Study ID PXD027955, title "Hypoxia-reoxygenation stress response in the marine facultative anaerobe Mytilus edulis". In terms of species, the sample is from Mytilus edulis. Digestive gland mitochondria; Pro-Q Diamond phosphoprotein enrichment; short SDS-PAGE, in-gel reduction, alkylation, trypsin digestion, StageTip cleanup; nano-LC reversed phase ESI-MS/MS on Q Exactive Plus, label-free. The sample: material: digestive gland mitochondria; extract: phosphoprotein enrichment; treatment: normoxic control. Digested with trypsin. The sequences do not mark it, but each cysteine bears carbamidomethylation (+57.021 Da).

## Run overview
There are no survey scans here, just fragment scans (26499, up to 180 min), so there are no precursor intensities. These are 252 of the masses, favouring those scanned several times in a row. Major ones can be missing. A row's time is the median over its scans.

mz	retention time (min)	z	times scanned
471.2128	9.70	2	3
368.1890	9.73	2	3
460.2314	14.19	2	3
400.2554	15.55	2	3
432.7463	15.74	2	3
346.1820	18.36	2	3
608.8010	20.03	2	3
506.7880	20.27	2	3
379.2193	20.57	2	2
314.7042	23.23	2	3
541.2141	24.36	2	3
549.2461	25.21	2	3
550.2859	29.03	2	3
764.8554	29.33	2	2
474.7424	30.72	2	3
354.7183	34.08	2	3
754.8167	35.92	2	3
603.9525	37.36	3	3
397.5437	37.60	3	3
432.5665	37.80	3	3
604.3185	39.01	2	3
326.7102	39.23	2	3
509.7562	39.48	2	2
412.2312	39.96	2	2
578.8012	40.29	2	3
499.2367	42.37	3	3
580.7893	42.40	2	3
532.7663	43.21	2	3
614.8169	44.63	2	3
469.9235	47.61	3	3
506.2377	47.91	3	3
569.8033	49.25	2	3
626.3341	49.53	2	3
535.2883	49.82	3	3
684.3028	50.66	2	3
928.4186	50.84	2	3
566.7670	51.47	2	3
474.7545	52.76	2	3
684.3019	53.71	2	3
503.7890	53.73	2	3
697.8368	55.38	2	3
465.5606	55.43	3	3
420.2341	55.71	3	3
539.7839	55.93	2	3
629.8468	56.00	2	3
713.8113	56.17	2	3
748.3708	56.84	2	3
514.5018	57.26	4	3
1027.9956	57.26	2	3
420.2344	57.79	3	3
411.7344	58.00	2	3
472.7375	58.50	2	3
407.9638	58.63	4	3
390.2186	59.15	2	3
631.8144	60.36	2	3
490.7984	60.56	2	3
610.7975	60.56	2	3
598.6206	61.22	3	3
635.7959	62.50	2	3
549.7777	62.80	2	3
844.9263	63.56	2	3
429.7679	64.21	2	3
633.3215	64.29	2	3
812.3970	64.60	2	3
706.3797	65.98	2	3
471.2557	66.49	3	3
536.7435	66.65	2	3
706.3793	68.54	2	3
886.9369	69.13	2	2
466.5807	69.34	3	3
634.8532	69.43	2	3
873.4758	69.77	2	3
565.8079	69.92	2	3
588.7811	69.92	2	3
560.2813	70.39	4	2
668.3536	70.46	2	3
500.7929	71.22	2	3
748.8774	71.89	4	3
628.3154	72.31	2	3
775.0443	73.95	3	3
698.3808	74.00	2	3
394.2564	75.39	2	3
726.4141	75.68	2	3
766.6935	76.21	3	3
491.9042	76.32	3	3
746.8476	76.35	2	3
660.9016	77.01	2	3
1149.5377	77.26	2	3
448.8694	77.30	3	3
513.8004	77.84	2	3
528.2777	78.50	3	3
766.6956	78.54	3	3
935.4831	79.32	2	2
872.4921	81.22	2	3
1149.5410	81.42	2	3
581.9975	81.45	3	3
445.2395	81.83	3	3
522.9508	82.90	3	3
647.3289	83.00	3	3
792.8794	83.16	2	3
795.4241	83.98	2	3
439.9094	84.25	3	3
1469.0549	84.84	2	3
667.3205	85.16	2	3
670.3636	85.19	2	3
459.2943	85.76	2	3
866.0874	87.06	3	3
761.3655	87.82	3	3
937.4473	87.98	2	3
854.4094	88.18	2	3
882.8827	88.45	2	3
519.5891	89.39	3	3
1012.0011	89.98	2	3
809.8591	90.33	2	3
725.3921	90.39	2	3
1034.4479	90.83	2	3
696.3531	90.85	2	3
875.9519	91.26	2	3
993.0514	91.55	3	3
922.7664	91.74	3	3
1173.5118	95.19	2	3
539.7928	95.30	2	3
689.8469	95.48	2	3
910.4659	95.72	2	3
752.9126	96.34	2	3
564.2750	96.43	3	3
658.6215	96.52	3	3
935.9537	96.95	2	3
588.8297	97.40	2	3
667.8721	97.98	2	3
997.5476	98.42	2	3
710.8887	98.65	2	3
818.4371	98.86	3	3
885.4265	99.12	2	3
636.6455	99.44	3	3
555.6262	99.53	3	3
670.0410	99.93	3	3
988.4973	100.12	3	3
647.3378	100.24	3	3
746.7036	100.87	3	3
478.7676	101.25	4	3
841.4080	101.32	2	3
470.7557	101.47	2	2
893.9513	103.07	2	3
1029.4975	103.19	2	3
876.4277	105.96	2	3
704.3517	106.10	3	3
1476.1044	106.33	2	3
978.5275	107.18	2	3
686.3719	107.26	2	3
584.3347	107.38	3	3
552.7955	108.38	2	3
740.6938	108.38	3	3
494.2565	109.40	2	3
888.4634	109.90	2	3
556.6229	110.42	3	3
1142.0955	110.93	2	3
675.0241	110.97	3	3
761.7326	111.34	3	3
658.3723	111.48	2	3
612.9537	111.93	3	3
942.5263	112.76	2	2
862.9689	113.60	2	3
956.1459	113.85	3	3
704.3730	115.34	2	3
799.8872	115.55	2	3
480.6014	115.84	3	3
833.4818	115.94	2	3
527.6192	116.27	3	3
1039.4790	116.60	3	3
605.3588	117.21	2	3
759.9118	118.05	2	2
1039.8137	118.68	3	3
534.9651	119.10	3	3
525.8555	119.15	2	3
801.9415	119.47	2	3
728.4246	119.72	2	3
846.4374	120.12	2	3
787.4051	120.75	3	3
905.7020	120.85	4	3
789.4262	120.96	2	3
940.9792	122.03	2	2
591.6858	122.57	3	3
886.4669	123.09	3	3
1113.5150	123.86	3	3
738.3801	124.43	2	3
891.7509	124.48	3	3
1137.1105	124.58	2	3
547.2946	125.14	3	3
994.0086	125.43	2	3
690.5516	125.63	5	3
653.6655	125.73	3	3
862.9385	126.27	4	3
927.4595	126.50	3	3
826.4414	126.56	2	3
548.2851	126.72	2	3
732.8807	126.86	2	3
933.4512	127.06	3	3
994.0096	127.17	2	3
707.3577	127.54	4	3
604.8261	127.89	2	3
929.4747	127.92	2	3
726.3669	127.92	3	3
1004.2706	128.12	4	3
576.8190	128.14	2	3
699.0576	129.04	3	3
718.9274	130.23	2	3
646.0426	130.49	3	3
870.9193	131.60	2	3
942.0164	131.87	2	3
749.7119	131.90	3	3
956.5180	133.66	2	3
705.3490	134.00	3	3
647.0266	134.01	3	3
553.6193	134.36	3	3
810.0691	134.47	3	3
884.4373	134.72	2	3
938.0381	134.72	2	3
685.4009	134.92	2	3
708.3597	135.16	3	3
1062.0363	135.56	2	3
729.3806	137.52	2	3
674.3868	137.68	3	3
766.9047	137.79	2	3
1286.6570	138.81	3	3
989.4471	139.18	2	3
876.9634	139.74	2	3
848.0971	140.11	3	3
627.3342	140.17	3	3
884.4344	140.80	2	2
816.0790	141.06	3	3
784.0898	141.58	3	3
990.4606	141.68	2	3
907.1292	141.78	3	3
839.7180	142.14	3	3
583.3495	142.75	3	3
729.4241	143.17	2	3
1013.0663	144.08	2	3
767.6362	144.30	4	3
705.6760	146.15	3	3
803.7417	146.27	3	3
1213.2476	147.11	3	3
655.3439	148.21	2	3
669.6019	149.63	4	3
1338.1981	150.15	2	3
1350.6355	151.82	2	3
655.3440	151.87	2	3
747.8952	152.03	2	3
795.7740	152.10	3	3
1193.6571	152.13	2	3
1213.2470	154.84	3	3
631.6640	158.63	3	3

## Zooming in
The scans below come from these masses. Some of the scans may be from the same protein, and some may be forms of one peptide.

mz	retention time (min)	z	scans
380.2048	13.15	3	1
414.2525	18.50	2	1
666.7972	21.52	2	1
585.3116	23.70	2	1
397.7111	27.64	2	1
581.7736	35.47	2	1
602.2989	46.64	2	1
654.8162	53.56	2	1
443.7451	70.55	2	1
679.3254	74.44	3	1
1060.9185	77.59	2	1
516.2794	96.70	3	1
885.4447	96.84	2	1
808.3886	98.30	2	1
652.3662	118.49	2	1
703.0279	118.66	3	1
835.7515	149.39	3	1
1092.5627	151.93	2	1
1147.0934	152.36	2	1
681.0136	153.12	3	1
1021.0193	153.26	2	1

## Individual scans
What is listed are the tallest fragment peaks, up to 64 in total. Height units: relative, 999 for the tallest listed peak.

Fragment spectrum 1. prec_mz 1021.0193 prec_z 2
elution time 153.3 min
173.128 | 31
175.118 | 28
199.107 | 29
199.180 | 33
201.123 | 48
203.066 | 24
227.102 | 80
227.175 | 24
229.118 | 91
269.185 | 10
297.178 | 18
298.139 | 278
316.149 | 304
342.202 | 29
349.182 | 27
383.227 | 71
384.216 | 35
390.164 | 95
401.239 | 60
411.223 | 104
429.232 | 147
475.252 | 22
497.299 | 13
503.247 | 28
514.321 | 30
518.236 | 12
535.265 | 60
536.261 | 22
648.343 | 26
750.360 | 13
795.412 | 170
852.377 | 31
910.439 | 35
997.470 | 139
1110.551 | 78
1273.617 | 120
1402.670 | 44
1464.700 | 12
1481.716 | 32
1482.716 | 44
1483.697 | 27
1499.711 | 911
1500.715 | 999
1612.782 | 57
Peak identities: 175.118 -> y1+ | 349.182 -> y3+ | 535.265 -> y4+ | 648.343 -> y5+ | 795.412 -> y6+ | 910.439 -> y7+ | 997.470 -> y8+ | 1110.551 -> y9+ | 1273.617 -> y10+ | 1402.670 -> y11+ | 1499.711 -> y12+ | 750.360 -> y12++ | 1612.782 -> y13+ | 229.118 -> b2+ | 316.149 -> b3+ | 429.232 -> b4+ | 518.236 -> y4-NH3+ | 298.139 -> b3-H2O+ | 411.223 -> b4-H2O+ | 201.123 -> a2+ | 401.239 -> a4+ | 199.107 -> int PE-CO | 199.180 -> int LL-CO | 203.066 -> int DS | 227.102 -> int PE | 227.175 -> int LL | 390.164 -> int PEY | 503.247 -> int LPEY | 1500.715 -> y12+ isotope
Possible identities:
  IDSLLPEYISDFIWSSR [near certain]

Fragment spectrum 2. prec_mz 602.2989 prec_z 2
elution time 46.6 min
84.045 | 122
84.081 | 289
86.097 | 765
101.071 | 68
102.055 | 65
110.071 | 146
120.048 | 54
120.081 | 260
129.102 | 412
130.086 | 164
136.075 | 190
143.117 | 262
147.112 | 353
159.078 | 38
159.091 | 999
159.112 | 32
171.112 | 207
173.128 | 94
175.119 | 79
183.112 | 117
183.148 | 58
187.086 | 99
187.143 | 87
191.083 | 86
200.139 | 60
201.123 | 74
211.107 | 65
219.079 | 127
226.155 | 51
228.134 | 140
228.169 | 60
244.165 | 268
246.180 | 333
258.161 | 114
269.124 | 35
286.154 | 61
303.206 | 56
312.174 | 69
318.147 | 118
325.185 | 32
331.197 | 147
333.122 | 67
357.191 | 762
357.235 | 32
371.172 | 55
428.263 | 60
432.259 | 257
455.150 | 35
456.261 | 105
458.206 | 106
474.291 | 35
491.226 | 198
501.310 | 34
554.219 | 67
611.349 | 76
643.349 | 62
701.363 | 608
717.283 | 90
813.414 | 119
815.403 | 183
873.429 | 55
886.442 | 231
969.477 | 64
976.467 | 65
Peak identities: 147.112 -> y1+ | 244.165 -> y2+ | 331.197 -> y3+ | 491.226 -> y4+ | 701.363 -> y6+ | 815.403 -> y7+ | 886.442 -> y8+ | 171.112 -> b2+ | 318.147 -> b3+ | 129.102 -> y1-H2O+ | 130.086 -> y1-NH3+ | 226.155 -> y2-H2O+ | 969.477 -> y9-CH4SO+ | 325.185 -> b4-CH4SO+ | 371.172 -> b4-H2O+ | 143.117 -> a2+ | 333.122 -> int M(+15.99)AN | 458.206 -> int PICS | 84.081 -> imm K-NH3 | 86.097 -> imm L/I
Possible identities:
  GLM(+15.99)ANPICSPK [very likely]
  GIM(+15.99)ANPICSPK [long shot]
I/L variants: identical fragment masses.

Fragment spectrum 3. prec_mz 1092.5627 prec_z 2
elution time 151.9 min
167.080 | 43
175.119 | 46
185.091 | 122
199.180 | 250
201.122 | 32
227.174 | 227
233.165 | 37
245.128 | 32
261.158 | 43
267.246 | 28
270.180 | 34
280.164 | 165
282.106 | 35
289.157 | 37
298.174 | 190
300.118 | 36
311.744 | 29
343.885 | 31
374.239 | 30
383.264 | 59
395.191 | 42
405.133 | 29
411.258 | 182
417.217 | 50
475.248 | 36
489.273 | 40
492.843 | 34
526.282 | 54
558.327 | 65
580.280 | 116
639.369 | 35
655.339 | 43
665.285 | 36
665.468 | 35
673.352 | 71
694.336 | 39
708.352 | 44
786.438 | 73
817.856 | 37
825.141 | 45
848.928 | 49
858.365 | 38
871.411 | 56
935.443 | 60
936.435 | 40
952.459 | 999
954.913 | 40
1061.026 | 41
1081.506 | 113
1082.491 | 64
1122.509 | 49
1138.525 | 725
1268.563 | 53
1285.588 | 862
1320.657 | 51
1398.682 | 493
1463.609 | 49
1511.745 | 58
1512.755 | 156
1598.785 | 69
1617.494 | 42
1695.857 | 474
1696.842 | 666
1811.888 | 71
Peak identities: 175.119 -> y1+ | 289.157 -> y2+ | 417.217 -> y3+ | 580.280 -> y4+ | 708.352 -> y5+ | 952.459 -> y7+ | 1081.506 -> y8+ | 1138.525 -> y9+ | 1285.588 -> y10+ | 1398.682 -> y11+ | 1511.745 -> y12+ | 1598.785 -> y13+ | 1695.857 -> y14+ | 227.174 -> b2+ | 374.239 -> b3+ | 489.273 -> b4+ | 673.352 -> b6+ | 786.438 -> b7+ | 935.443 -> y7-NH3+ | 1268.563 -> y10-NH3+ | 655.339 -> b6-H2O+ | 199.180 -> a2+ | 167.080 -> int PS-H2O | 185.091 -> int PS | 201.122 -> int SL | 233.165 -> int LF-CO | 245.128 -> int PF | 261.158 -> int LF | 280.164 -> int PSL-H2O | 282.106 -> int DPS-H2O | 298.174 -> int PSL | 300.118 -> int DPS | 411.258 -> int PSLL | 558.327 -> int PSLLF
Possible identities:
  LLFDPSLLFGEPFQYQNR [near certain]

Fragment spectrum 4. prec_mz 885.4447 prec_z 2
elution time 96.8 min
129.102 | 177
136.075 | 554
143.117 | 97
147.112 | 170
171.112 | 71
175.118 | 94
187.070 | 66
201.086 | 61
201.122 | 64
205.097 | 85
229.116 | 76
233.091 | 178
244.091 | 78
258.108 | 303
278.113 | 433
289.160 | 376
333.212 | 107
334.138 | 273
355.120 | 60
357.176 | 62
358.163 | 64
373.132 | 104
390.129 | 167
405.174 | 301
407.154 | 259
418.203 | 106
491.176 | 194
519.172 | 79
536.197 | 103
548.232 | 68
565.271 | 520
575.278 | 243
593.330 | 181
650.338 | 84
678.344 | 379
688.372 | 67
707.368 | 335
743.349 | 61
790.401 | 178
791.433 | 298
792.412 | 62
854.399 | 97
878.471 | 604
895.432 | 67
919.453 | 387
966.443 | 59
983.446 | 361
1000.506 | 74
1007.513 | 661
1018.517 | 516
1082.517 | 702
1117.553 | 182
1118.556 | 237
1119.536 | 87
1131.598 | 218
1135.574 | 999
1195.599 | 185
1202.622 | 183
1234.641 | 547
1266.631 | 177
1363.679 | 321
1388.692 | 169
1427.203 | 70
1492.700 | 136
Peak identities: 147.112 -> y1+ | 333.212 -> y3+ | 593.330 -> y5+ | 707.368 -> y7+ | 854.399 -> y8+ | 983.446 -> y9+ | 1082.517 -> y10+ | 1195.599 -> y11+ | 1266.631 -> y12+ | 171.112 -> b2+ | 575.278 -> b6+ | 688.372 -> b7+ | 129.102 -> y1-H2O+ | 790.401 -> y8-CH4SO+ | 919.453 -> y9-CH4SO+ | 1018.517 -> y10-CH4SO+ | 1131.598 -> y11-CH4SO+ | 1388.692 -> y14-CH4SO+ | 143.117 -> a2+ | 258.108 -> int GEA | 334.138 -> int FGE | 405.174 -> int FGEA | 136.075 -> imm Y
Possible identities:
  AVFGEAIVEM(+15.99)GGPYSVK [near certain]
Probably co-isolated: YNEEVQESLIFENR [z=2] - 175.118 -> y1+ | 278.113 -> b2+ | 289.160 -> y2+ | 407.154 -> b3+ | 418.203 -> y3+ | 536.197 -> b4+ | 565.271 -> y4+ | 791.433 -> y6+ | 878.471 -> y7+ | 1007.513 -> y8+ | 1135.574 -> y9+ | 1234.641 -> y10+ | 1363.679 -> y11+

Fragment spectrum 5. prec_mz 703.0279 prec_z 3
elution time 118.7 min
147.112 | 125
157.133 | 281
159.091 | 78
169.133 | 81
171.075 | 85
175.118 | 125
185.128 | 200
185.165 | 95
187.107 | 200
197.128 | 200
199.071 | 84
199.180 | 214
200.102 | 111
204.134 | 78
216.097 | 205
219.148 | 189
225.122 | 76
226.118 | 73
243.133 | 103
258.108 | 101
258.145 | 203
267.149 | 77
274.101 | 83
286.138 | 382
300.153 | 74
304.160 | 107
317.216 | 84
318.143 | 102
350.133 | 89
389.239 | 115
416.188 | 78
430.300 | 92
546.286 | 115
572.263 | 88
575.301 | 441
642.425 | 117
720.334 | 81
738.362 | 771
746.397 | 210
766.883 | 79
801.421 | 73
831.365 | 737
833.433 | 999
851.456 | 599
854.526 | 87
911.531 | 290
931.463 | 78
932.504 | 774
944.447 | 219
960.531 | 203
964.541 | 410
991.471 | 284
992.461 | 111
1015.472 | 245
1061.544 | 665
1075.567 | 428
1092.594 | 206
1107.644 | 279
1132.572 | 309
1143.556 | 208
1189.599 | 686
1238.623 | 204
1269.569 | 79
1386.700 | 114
Peak identities: 147.112 -> y1+ | 389.239 -> y3+ | 575.301 -> y5+ | 738.362 -> y6+ | 851.456 -> y7+ | 964.541 -> y8+ | 1092.594 -> y9+ | 185.128 -> b2+ | 831.365 -> b7+ | 416.188 -> b7++ | 944.447 -> b8+ | 1015.472 -> b9+ | 1143.556 -> b10+ | 766.883 -> b13++ | 258.145 -> y2-H2O+ | 833.433 -> y7-H2O+ | 1075.567 -> y9-NH3+ | 1238.623 -> b11-H2O+ | 157.133 -> a2+ | 200.102 -> int AQ | 225.122 -> int EL-H2O | 243.133 -> int EL | 300.153 -> int GEL | 350.133 -> int YGE
Possible identities:
  AICKDDQLAQLLYGELEK [near certain]

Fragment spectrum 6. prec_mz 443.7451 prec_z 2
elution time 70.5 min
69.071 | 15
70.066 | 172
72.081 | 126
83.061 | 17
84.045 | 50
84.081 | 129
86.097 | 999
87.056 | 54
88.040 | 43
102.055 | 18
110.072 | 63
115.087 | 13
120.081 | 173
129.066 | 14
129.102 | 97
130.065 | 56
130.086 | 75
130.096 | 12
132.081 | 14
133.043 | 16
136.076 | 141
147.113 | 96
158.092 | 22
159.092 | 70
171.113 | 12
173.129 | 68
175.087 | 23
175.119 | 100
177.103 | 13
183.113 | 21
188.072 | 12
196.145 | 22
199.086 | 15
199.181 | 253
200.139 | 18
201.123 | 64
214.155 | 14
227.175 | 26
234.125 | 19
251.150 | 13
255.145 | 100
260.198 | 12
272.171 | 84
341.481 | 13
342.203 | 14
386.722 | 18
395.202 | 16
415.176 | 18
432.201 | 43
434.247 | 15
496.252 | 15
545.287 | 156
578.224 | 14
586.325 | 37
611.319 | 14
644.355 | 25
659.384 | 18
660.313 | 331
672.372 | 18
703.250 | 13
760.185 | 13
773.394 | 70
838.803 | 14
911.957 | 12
Peak identities: 175.119 -> y1+ | 272.171 -> y2+ | 432.201 -> y3+ | 545.287 -> y4+ | 660.313 -> y5+ | 773.394 -> y6+ | 227.175 -> b2+ | 342.203 -> b3+ | 158.092 -> y1-NH3+ | 255.145 -> y2-NH3+ | 415.176 -> y3-NH3+ | 199.181 -> a2+ | 70.066 -> imm P | 86.097 -> imm L/I | 88.040 -> imm D | 133.043 -> imm C(cam)
Possible identities:
  LLDLCPR [near certain]

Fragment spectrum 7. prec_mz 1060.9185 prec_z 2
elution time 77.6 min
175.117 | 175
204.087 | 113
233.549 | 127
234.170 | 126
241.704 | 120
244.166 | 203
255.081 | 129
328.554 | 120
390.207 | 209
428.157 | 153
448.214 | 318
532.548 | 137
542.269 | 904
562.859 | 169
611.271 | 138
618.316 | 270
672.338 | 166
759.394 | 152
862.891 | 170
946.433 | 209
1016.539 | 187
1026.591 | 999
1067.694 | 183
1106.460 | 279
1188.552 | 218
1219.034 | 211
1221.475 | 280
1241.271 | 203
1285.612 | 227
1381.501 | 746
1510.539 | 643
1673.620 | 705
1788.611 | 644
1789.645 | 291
Peak identities: 175.117 -> y1+ | 542.269 -> y4+ | 946.433 -> y8+ | 1106.460 -> y9+ | 1221.475 -> y10+ | 1381.501 -> y11+ | 1510.539 -> y12+ | 1673.620 -> y13+ | 1788.611 -> y14+ | 448.214 -> b4+ | 611.271 -> b5+
Possible identities:
  GFKDYECDCTSTDFYGR [near certain]

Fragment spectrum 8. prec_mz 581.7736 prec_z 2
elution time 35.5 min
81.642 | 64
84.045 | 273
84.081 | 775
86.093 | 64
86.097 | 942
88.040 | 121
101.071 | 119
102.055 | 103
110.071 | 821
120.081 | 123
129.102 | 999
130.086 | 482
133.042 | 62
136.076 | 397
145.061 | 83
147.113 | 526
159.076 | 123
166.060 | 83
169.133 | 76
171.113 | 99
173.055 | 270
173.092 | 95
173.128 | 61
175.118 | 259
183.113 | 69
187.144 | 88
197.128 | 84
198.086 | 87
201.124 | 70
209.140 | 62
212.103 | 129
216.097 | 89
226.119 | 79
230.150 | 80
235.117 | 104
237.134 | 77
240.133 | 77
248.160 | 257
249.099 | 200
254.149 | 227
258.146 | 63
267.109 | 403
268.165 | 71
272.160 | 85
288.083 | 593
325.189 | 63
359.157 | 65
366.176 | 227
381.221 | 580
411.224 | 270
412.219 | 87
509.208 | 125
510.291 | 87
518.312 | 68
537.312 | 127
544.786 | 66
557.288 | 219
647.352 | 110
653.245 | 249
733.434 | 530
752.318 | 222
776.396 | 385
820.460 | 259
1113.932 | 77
Peak identities: 147.113 -> y1+ | 248.160 -> y2+ | 411.224 -> y3+ | 510.291 -> y4+ | 647.352 -> y5+ | 776.396 -> y6+ | 173.055 -> b2+ | 288.083 -> b3+ | 653.245 -> b6+ | 752.318 -> b7+ | 129.102 -> y1-H2O+ | 130.086 -> y1-NH3+ | 230.150 -> y2-H2O+ | 88.040 -> a1+ | 145.061 -> a2+ | 366.176 -> int VEH | 84.045 -> imm E-H2O | 84.081 -> imm K-NH3 | 102.055 -> imm E | 110.071 -> imm H | 136.076 -> imm Y
Possible identities:
  DGDVEHVYTK [near certain]

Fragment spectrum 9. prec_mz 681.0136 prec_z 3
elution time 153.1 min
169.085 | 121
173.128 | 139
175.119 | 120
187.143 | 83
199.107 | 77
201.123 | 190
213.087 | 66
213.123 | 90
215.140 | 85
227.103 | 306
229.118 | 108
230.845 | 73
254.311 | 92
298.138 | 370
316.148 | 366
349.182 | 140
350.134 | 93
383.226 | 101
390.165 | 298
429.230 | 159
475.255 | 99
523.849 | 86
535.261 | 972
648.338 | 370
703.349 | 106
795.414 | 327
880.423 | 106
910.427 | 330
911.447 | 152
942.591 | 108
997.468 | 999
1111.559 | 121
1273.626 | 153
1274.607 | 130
Same neutral mass as scan 1, at another charge and at about the same time. Shared peaks include that scan's y1+, y3+, y4+, y5+, y6+, y7+, y8+ and y10+.
Peak identities: 175.119 -> y1+ | 349.182 -> y3+ | 535.261 -> y4+ | 648.338 -> y5+ | 795.414 -> y6+ | 910.427 -> y7+ | 997.468 -> y8+ | 1273.626 -> y10+ | 229.118 -> b2+ | 316.148 -> b3+ | 429.230 -> b4+ | 298.138 -> b3-H2O+ | 201.123 -> a2+ | 199.107 -> int PE-CO | 227.103 -> int PE | 350.134 -> int SDF | 390.165 -> int PEY
Possible identities:
  IDSLLPEYISDFIWSSR [near certain]

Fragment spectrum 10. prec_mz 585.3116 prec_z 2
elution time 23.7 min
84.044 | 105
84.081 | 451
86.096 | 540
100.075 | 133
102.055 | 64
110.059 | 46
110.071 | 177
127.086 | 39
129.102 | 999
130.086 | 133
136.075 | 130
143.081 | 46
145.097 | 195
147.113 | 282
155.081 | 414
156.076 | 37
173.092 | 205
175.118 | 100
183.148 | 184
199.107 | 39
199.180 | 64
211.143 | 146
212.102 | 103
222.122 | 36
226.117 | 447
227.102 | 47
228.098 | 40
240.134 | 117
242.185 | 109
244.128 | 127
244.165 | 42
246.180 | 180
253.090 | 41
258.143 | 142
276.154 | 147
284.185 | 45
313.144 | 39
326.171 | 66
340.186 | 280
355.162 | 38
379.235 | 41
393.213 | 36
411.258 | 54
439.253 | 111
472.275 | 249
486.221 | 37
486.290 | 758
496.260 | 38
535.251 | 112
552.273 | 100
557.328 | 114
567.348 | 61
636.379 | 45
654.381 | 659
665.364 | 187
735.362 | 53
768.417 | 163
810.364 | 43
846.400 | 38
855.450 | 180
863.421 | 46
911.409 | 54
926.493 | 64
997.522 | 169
Peak identities: 147.113 -> y1+ | 276.154 -> y2+ | 486.290 -> y4+ | 557.328 -> y5+ | 654.381 -> y6+ | 768.417 -> y7+ | 855.450 -> y8+ | 926.493 -> y9+ | 997.522 -> y10+ | 173.092 -> b2+ | 244.128 -> b3+ | 129.102 -> y1-H2O+ | 130.086 -> y1-NH3+ | 258.143 -> y2-H2O+ | 155.081 -> b2-H2O+ | 226.117 -> b3-H2O+ | 145.097 -> a2+ | 143.081 -> int AA | 183.148 -> int PI-CO | 211.143 -> int PI | 212.102 -> int NP | 340.186 -> int PIE | 379.235 -> int PAPI | 84.044 -> imm E-H2O | 84.081 -> imm K-NH3 | 86.096 -> imm L/I | 102.055 -> imm E
Possible identities:
  ATAASNPAPIEK [near certain]

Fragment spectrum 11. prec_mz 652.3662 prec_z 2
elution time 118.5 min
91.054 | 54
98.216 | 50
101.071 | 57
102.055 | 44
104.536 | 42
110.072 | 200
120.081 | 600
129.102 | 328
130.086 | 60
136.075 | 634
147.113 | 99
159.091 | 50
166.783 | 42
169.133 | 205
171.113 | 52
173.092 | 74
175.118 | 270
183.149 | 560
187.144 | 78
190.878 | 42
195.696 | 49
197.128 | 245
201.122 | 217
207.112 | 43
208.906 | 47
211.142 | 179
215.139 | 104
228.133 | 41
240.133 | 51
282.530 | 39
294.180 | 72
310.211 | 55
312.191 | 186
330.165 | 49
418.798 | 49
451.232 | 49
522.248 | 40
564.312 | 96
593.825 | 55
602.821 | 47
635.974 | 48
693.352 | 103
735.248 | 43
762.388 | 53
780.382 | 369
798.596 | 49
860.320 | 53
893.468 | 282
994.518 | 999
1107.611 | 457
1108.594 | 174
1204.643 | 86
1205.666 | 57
Peak identities: 175.118 -> y1+ | 451.232 -> y3+ | 564.312 -> y4+ | 693.352 -> y5+ | 780.382 -> y6+ | 893.468 -> y7+ | 994.518 -> y8+ | 1107.611 -> y9+ | 1204.643 -> y10+ | 602.821 -> y10++ | 197.128 -> b2+ | 310.211 -> b3+ | 593.825 -> y10-H2O++ | 169.133 -> a2+ | 183.149 -> int PI-CO | 187.144 -> int IT-CO | 201.122 -> int LS | 211.142 -> int PI | 215.139 -> int IT | 294.180 -> int PIT-H2O | 312.191 -> int PIT | 330.165 -> int LSE | 102.055 -> imm E | 120.081 -> imm F
Possible identities:
  VPITLSEIFER [near certain]

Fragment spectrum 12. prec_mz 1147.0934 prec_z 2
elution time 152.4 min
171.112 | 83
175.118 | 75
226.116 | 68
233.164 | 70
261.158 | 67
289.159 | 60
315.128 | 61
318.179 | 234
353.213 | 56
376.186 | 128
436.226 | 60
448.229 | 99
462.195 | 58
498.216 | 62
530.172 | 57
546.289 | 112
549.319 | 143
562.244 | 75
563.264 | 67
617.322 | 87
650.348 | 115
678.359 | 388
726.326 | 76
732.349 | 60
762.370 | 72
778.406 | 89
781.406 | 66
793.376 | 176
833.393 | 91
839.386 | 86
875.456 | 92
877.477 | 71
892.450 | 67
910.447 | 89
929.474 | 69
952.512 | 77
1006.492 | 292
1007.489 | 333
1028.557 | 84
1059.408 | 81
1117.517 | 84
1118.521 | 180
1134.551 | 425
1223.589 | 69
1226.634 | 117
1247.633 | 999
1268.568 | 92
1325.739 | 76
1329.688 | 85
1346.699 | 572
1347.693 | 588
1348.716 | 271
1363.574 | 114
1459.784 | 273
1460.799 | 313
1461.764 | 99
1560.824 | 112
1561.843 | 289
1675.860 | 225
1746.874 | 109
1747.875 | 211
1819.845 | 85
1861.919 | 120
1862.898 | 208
Peak identities: 175.118 -> y1+ | 289.159 -> y2+ | 436.226 -> y3+ | 549.319 -> y4+ | 678.359 -> y5+ | 793.376 -> y6+ | 892.450 -> y7+ | 1006.492 -> y8+ | 1134.551 -> y9+ | 1247.633 -> y10+ | 1346.699 -> y11+ | 1459.784 -> y12+ | 1560.824 -> y13+ | 1675.860 -> y14+ | 1746.874 -> y15+ | 1861.919 -> y16+ | 171.112 -> b2+ | 318.179 -> b3+ | 546.289 -> b5+ | 617.322 -> b6+ | 732.349 -> b7+ | 833.393 -> b8+ | 1117.517 -> y9-NH3+ | 1329.688 -> y11-NH3+ | 233.164 -> int FL-CO | 261.158 -> int FL | 376.186 -> int FLD | 1007.489 -> y8+ isotope | 1118.521 -> y9-NH3+ isotope | 1347.693 -> y11+ isotope | 1460.799 -> y12+ isotope | 1747.875 -> y15+ isotope
Possible identities:
  AVFLDADTLVLQNVDELFNR selected as M+1 [near certain]

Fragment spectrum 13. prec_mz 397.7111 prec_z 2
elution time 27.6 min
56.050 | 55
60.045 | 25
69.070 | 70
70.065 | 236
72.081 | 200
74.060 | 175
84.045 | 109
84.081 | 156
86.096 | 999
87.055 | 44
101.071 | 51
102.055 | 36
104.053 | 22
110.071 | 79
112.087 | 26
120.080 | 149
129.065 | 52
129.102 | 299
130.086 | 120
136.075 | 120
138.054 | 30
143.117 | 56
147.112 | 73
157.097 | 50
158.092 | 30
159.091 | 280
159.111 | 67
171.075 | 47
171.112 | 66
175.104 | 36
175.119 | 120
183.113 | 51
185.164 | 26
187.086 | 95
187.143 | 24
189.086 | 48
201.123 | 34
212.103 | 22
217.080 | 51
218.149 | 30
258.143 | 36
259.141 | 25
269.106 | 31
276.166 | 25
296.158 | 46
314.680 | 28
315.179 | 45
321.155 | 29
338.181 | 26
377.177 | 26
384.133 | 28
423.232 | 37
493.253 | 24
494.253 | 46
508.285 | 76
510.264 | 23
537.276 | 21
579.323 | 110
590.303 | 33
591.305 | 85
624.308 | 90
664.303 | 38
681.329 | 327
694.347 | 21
Peak identities: 175.119 -> y1+ | 276.166 -> y2+ | 423.232 -> y3+ | 537.276 -> y4+ | 624.308 -> y5+ | 681.329 -> y6+ | 171.112 -> b2+ | 258.143 -> b3+ | 158.092 -> y1-NH3+ | 259.141 -> y2-NH3+ | 664.303 -> y6-NH3+ | 143.117 -> a2+ | 60.045 -> imm S | 74.060 -> imm T | 86.096 -> imm L/I | 87.055 -> imm N | 112.087 -> imm R-NH3 | 120.080 -> imm F
Possible identities:
  IGSNFTR [near certain]

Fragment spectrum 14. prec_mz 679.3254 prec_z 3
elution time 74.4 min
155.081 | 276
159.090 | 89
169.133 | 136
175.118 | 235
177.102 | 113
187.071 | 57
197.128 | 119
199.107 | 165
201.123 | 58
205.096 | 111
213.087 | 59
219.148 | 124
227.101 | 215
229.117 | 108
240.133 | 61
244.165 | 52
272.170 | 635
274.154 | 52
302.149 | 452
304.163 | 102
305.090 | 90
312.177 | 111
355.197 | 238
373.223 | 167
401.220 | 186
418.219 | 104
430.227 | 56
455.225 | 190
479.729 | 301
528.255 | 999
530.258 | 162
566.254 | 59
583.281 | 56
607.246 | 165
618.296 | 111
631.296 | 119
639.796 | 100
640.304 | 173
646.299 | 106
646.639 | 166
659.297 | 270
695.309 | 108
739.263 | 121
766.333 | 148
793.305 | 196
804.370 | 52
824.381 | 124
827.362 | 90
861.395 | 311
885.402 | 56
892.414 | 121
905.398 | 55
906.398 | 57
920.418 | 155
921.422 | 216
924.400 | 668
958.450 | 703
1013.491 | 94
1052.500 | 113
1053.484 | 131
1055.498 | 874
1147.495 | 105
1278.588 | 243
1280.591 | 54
Peak identities: 455.225 -> y4+ | 583.281 -> y5+ | 827.362 -> y7+ | 924.400 -> y8+ | 1052.500 -> y9+ | 1278.588 -> y11+ | 639.796 -> y11++ | 920.418 -> y16++ | 646.299 -> y17+++ | 197.128 -> b2+ | 401.220 -> b4+ | 566.254 -> y5-NH3+ | 906.398 -> y8-H2O+ | 631.296 -> y11-NH3++ | 695.309 -> y12-H2O++ | 169.133 -> a2+ | 373.223 -> a4+ | 302.149 -> int PGF | 304.163 -> int GFV | 355.197 -> int PEK | 530.258 -> int PGFVE | 607.246 -> int PEDQH | 659.297 -> int PGFVEE
Possible identities:
  VPGFVEEPEKPEDQHGEL [very likely]

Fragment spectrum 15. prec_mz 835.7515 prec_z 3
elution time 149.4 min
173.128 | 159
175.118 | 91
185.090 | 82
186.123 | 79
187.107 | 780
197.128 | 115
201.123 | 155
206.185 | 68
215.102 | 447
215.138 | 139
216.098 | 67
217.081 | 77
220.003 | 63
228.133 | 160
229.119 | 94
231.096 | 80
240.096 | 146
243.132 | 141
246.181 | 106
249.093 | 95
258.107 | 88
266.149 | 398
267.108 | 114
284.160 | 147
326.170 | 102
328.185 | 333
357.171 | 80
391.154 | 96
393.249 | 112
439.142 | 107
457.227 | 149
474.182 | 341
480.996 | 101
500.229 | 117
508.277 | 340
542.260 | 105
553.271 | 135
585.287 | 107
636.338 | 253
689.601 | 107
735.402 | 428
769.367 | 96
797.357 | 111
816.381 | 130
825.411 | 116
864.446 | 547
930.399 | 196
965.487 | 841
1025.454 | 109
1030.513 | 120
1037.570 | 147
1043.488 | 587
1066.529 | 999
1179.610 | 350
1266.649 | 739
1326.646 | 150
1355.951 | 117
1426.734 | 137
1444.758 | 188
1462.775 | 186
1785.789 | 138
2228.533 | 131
Peak identities: 246.181 -> y2+ | 393.249 -> y3+ | 197.128 -> y3++ | 508.277 -> y4+ | 636.338 -> y5+ | 735.402 -> y6+ | 864.446 -> y7+ | 965.487 -> y8+ | 1066.529 -> y9+ | 1179.610 -> y10+ | 1266.649 -> y11+ | 1462.775 -> y13+ | 215.102 -> b2+ | 328.185 -> b3+ | 457.227 -> b4+ | 585.287 -> b5+ | 930.399 -> b8+ | 1043.488 -> b9+ | 1326.646 -> b12+ | 1444.758 -> y13-H2O+ | 797.357 -> b7-H2O+ | 187.107 -> a2+ | 173.128 -> int SL-CO | 201.123 -> int SL | 215.138 -> int LT | 217.081 -> int TD | 228.133 -> int VQ | 229.119 -> int DL | 231.096 -> int ET | 240.096 -> int EQ-H2O | 243.132 -> int LE | 258.107 -> int EQ | 266.149 -> int PVS-H2O | 284.160 -> int PVS | 326.170 -> int DLP | 474.182 -> int QETD
Possible identities:
  DVLEQETDLPVSLTTEVQDFVK [very likely]

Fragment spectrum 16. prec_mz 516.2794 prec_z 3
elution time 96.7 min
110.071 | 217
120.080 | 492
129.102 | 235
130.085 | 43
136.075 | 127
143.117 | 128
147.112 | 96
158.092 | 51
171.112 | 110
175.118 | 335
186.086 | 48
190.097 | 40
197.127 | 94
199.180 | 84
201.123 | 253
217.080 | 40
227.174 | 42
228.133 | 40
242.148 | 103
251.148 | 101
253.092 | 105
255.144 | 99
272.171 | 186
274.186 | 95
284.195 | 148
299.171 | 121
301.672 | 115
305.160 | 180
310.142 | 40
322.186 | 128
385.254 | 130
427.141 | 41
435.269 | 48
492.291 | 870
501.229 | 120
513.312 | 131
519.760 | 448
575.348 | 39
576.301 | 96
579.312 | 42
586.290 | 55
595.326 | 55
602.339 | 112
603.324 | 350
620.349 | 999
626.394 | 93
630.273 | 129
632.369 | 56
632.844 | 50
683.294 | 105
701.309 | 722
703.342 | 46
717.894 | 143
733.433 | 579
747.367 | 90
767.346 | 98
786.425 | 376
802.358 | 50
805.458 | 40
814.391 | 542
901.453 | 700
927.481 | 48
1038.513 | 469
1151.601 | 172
Peak identities: 175.118 -> y1+ | 322.186 -> y2+ | 435.269 -> y3+ | 492.291 -> y4+ | 620.349 -> y5+ | 733.433 -> y6+ | 501.229 -> b4+ | 630.273 -> b5+ | 701.309 -> b6+ | 814.391 -> b7+ | 927.481 -> b8+ | 158.092 -> y1-NH3+ | 305.160 -> y2-NH3+ | 603.324 -> y5-NH3+ | 120.080 -> b2-H2O++ | 683.294 -> b6-H2O+ | 1038.513 -> b9-NH3+ | 519.760 -> b9-NH3++ | 143.117 -> int GL-CO | 171.112 -> int GL | 186.086 -> int QG | 199.180 -> int II-CO | 227.174 -> int II | 242.148 -> int IQ | 299.171 -> int IQG
Possible identities:
  KQEDEAIIQGLFR [near certain]

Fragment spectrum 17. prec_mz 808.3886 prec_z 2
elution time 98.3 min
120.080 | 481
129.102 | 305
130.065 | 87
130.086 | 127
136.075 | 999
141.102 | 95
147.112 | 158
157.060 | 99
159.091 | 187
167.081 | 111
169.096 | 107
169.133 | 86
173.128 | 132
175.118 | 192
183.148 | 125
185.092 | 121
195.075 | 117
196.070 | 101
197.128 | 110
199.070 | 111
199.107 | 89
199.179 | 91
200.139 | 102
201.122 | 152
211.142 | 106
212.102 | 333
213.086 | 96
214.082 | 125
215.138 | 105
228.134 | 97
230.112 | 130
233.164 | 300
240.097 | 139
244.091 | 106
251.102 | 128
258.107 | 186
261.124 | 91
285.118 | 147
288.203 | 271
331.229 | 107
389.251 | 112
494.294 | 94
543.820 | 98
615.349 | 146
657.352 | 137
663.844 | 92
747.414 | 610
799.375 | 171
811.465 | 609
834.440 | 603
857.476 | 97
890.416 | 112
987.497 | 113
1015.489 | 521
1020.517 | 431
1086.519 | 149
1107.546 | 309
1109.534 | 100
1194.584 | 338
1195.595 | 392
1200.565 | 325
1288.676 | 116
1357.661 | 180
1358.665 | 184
Peak identities: -
Possible identities: no peptide assigned

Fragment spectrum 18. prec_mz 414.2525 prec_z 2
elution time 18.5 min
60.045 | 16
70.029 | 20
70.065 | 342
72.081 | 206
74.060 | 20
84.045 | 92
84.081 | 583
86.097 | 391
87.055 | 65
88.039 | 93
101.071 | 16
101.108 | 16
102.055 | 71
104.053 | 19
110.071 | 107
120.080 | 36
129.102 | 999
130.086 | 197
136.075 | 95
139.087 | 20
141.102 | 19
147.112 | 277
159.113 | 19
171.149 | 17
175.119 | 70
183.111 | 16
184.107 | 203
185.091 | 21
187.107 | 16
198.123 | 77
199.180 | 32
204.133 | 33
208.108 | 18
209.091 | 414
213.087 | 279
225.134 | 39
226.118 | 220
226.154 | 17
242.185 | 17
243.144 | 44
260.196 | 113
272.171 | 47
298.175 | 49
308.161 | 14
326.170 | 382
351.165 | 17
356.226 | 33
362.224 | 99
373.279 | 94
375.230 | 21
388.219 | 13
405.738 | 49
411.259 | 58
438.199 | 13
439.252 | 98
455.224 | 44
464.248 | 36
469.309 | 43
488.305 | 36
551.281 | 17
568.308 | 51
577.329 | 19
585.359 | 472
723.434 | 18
Peak identities: 147.112 -> y1+ | 260.196 -> y2+ | 373.279 -> y3+ | 488.305 -> y4+ | 585.359 -> y5+ | 243.144 -> b2+ | 455.224 -> b4+ | 568.308 -> b5+ | 129.102 -> y1-H2O+ | 130.086 -> y1-NH3+ | 242.185 -> y2-H2O+ | 225.134 -> b2-H2O+ | 226.118 -> b2-NH3+ | 438.199 -> b4-NH3+ | 551.281 -> b5-NH3+ | 87.055 -> a1+ | 405.738 -> parent-NH3++ | 326.170 -> int PDI | 439.252 -> int PDIL | 70.065 -> imm P | 84.081 -> imm K-NH3 | 86.097 -> imm L/I | 88.039 -> imm D | 101.108 -> imm K
Possible identities:
  NKPDILK [very likely]

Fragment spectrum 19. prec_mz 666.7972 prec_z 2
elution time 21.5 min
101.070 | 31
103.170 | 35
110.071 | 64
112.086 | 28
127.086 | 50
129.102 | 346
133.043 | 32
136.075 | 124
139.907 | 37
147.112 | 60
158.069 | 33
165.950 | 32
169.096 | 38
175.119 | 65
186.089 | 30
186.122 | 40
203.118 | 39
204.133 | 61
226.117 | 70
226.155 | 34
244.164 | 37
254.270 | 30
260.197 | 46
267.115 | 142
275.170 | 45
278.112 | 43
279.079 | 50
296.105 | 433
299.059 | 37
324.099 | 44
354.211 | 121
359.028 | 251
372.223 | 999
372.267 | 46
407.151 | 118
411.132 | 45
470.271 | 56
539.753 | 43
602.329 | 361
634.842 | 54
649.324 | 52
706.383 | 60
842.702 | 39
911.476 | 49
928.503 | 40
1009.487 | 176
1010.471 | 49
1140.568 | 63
Peak identities: -
Possible identities: no confident match

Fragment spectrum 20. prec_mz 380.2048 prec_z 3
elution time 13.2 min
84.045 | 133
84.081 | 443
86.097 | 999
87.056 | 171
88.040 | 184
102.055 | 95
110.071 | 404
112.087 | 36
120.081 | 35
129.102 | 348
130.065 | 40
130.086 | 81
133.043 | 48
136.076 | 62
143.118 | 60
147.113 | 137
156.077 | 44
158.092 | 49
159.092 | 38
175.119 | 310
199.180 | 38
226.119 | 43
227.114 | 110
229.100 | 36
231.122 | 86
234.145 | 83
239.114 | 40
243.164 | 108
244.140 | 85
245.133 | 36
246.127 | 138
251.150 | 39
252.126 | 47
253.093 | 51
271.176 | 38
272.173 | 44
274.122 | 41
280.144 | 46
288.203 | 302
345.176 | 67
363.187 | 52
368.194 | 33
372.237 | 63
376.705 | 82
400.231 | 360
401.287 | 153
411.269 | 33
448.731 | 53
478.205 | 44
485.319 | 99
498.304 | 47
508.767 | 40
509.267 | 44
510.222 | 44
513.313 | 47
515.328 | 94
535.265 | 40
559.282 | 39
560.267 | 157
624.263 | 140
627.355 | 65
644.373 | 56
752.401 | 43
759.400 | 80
Peak identities: 175.119 -> y1+ | 288.203 -> y2+ | 401.287 -> y3+ | 515.328 -> y4+ | 644.373 -> y5+ | 759.400 -> y6+ | 448.731 -> y7++ | 158.092 -> y1-NH3+ | 271.176 -> y2-NH3+ | 498.304 -> y4-NH3+ | 226.119 -> b2-NH3+ | 478.205 -> b4-NH3+ | 239.114 -> b4-H2O++ | 87.056 -> a1+ | 253.093 -> int HD | 84.045 -> imm E-H2O | 84.081 -> imm K-NH3 | 86.097 -> imm L/I | 88.040 -> imm D | 102.055 -> imm E | 110.071 -> imm H | 112.087 -> imm R-NH3
Possible identities:
  NKHDENLLR [near certain]

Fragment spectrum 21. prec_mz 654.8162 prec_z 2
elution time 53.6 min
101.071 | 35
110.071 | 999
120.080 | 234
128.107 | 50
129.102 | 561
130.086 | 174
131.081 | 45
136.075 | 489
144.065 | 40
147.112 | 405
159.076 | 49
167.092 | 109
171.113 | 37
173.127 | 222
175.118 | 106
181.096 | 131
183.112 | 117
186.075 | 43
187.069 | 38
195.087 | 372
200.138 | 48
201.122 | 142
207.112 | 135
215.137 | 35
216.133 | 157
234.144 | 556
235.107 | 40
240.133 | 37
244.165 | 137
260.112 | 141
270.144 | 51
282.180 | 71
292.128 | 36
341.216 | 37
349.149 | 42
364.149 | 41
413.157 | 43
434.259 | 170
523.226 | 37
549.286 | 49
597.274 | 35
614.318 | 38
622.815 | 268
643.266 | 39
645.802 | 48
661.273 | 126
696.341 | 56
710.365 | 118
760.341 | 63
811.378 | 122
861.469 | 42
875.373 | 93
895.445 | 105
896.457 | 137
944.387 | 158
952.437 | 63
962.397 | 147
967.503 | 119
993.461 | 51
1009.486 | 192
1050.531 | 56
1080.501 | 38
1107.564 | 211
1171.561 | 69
Peak identities: 147.112 -> y1+ | 234.144 -> y2+ | 434.259 -> y4+ | 549.286 -> y5+ | 967.503 -> y9+ | 1171.561 -> y11+ | 195.087 -> b2+ | 413.157 -> b4+ | 661.273 -> b6+ | 760.341 -> b7+ | 875.373 -> b8+ | 962.397 -> b9+ | 129.102 -> y1-H2O+ | 130.086 -> y1-NH3+ | 216.133 -> y2-H2O+ | 1107.564 -> y11-CH4SO+ | 597.274 -> b6-CH4SO+ | 643.266 -> b6-H2O+ | 696.341 -> b7-CH4SO+ | 944.387 -> b9-H2O+ | 167.092 -> a2+ | 622.815 -> parent-CH4SO++ | 645.802 -> parent-H2O++ | 173.127 -> int SL-CO | 183.112 -> int SL-H2O | 201.122 -> int SL | 110.071 -> imm H | 120.080 -> imm F
Possible identities:
  HGM(+15.99)ATFVDSLSK [near certain]

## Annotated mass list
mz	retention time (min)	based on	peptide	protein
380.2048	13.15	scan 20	NKHDENLLR	prostaglandin-endoperoxide synthase (A0A8S3Q8R8)
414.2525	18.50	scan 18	NKPDILK	-
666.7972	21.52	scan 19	unknown	-
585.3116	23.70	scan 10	ATAASNPAPIEK	PI4KA (A0A8S3TXU0)
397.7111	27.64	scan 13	IGSNFTR	PI4KA (A0A8S3TXU0)
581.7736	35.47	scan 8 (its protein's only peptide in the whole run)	DGDVEHVYTK	Uncharacterized protein (A0A8S3R999) (rests on one peptide)
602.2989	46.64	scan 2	GLM(+15.99)ANPICSPK	prostaglandin-endoperoxide synthase (A0A8S3Q8R8)
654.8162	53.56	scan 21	HGM(+15.99)ATFVDSLSK	prostaglandin-endoperoxide synthase (A0A8S3Q8R8)
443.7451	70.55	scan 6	LLDLCPR	PI4KA (A0A8S3TXU0)
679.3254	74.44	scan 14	VPGFVEEPEKPEDQHGEL	prostaglandin-endoperoxide synthase (A0A8S3Q8R8)
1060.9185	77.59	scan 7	GFKDYECDCTSTDFYGR	prostaglandin-endoperoxide synthase (A0A8S3Q8R8)
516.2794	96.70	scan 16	KQEDEAIIQGLFR	PI4KA (A0A8S3TXU0)
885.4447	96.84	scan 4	AVFGEAIVEM(+15.99)GGPYSVK	prostaglandin-endoperoxide synthase (A0A8S3Q8R8)
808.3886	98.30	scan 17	unknown	-
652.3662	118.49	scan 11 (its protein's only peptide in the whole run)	VPITLSEIFER	Uncharacterized protein (A0A8S3RK19) (rests on one peptide)
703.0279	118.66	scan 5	AICKDDQLAQLLYGELEK	PI4KA (A0A8S3TXU0)
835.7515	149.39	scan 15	DVLEQETDLPVSLTTEVQDFVK	PI4KA (A0A8S3TXU0)
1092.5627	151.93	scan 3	LLFDPSLLFGEPFQYQNR	prostaglandin-endoperoxide synthase (A0A8S3Q8R8)
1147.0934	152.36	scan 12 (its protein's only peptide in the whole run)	AVFLDADTLVLQNVDELFNR selected as M+1	glycogenin glucosyltransferase (A0A8S3R298) (rests on one peptide)
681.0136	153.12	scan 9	IDSLLPEYISDFIWSSR	E1.1.1.30 (A0A8S3PUW0)
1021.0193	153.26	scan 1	IDSLLPEYISDFIWSSR	E1.1.1.30 (A0A8S3PUW0)

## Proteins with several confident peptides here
- Scans 2, 3, 4, 7, 14, 20 and 21: 7 peptides of prostaglandin-endoperoxide synthase (MEDL_6265, A0A8S3Q8R8). These scans cover residues 63-79, 249-257, 345-362, 403-414, 501-528 and 568-585 of its 585 residues.
- Scans 5, 6, 10, 13, 15 and 16: 6 peptides of PI4KA (MEDL_48710, A0A8S3TXU0). These scans cover residues 18-29, 33-39, 277-283, 366-387, 1342-1359 and 1363-1375 of its 1492 residues.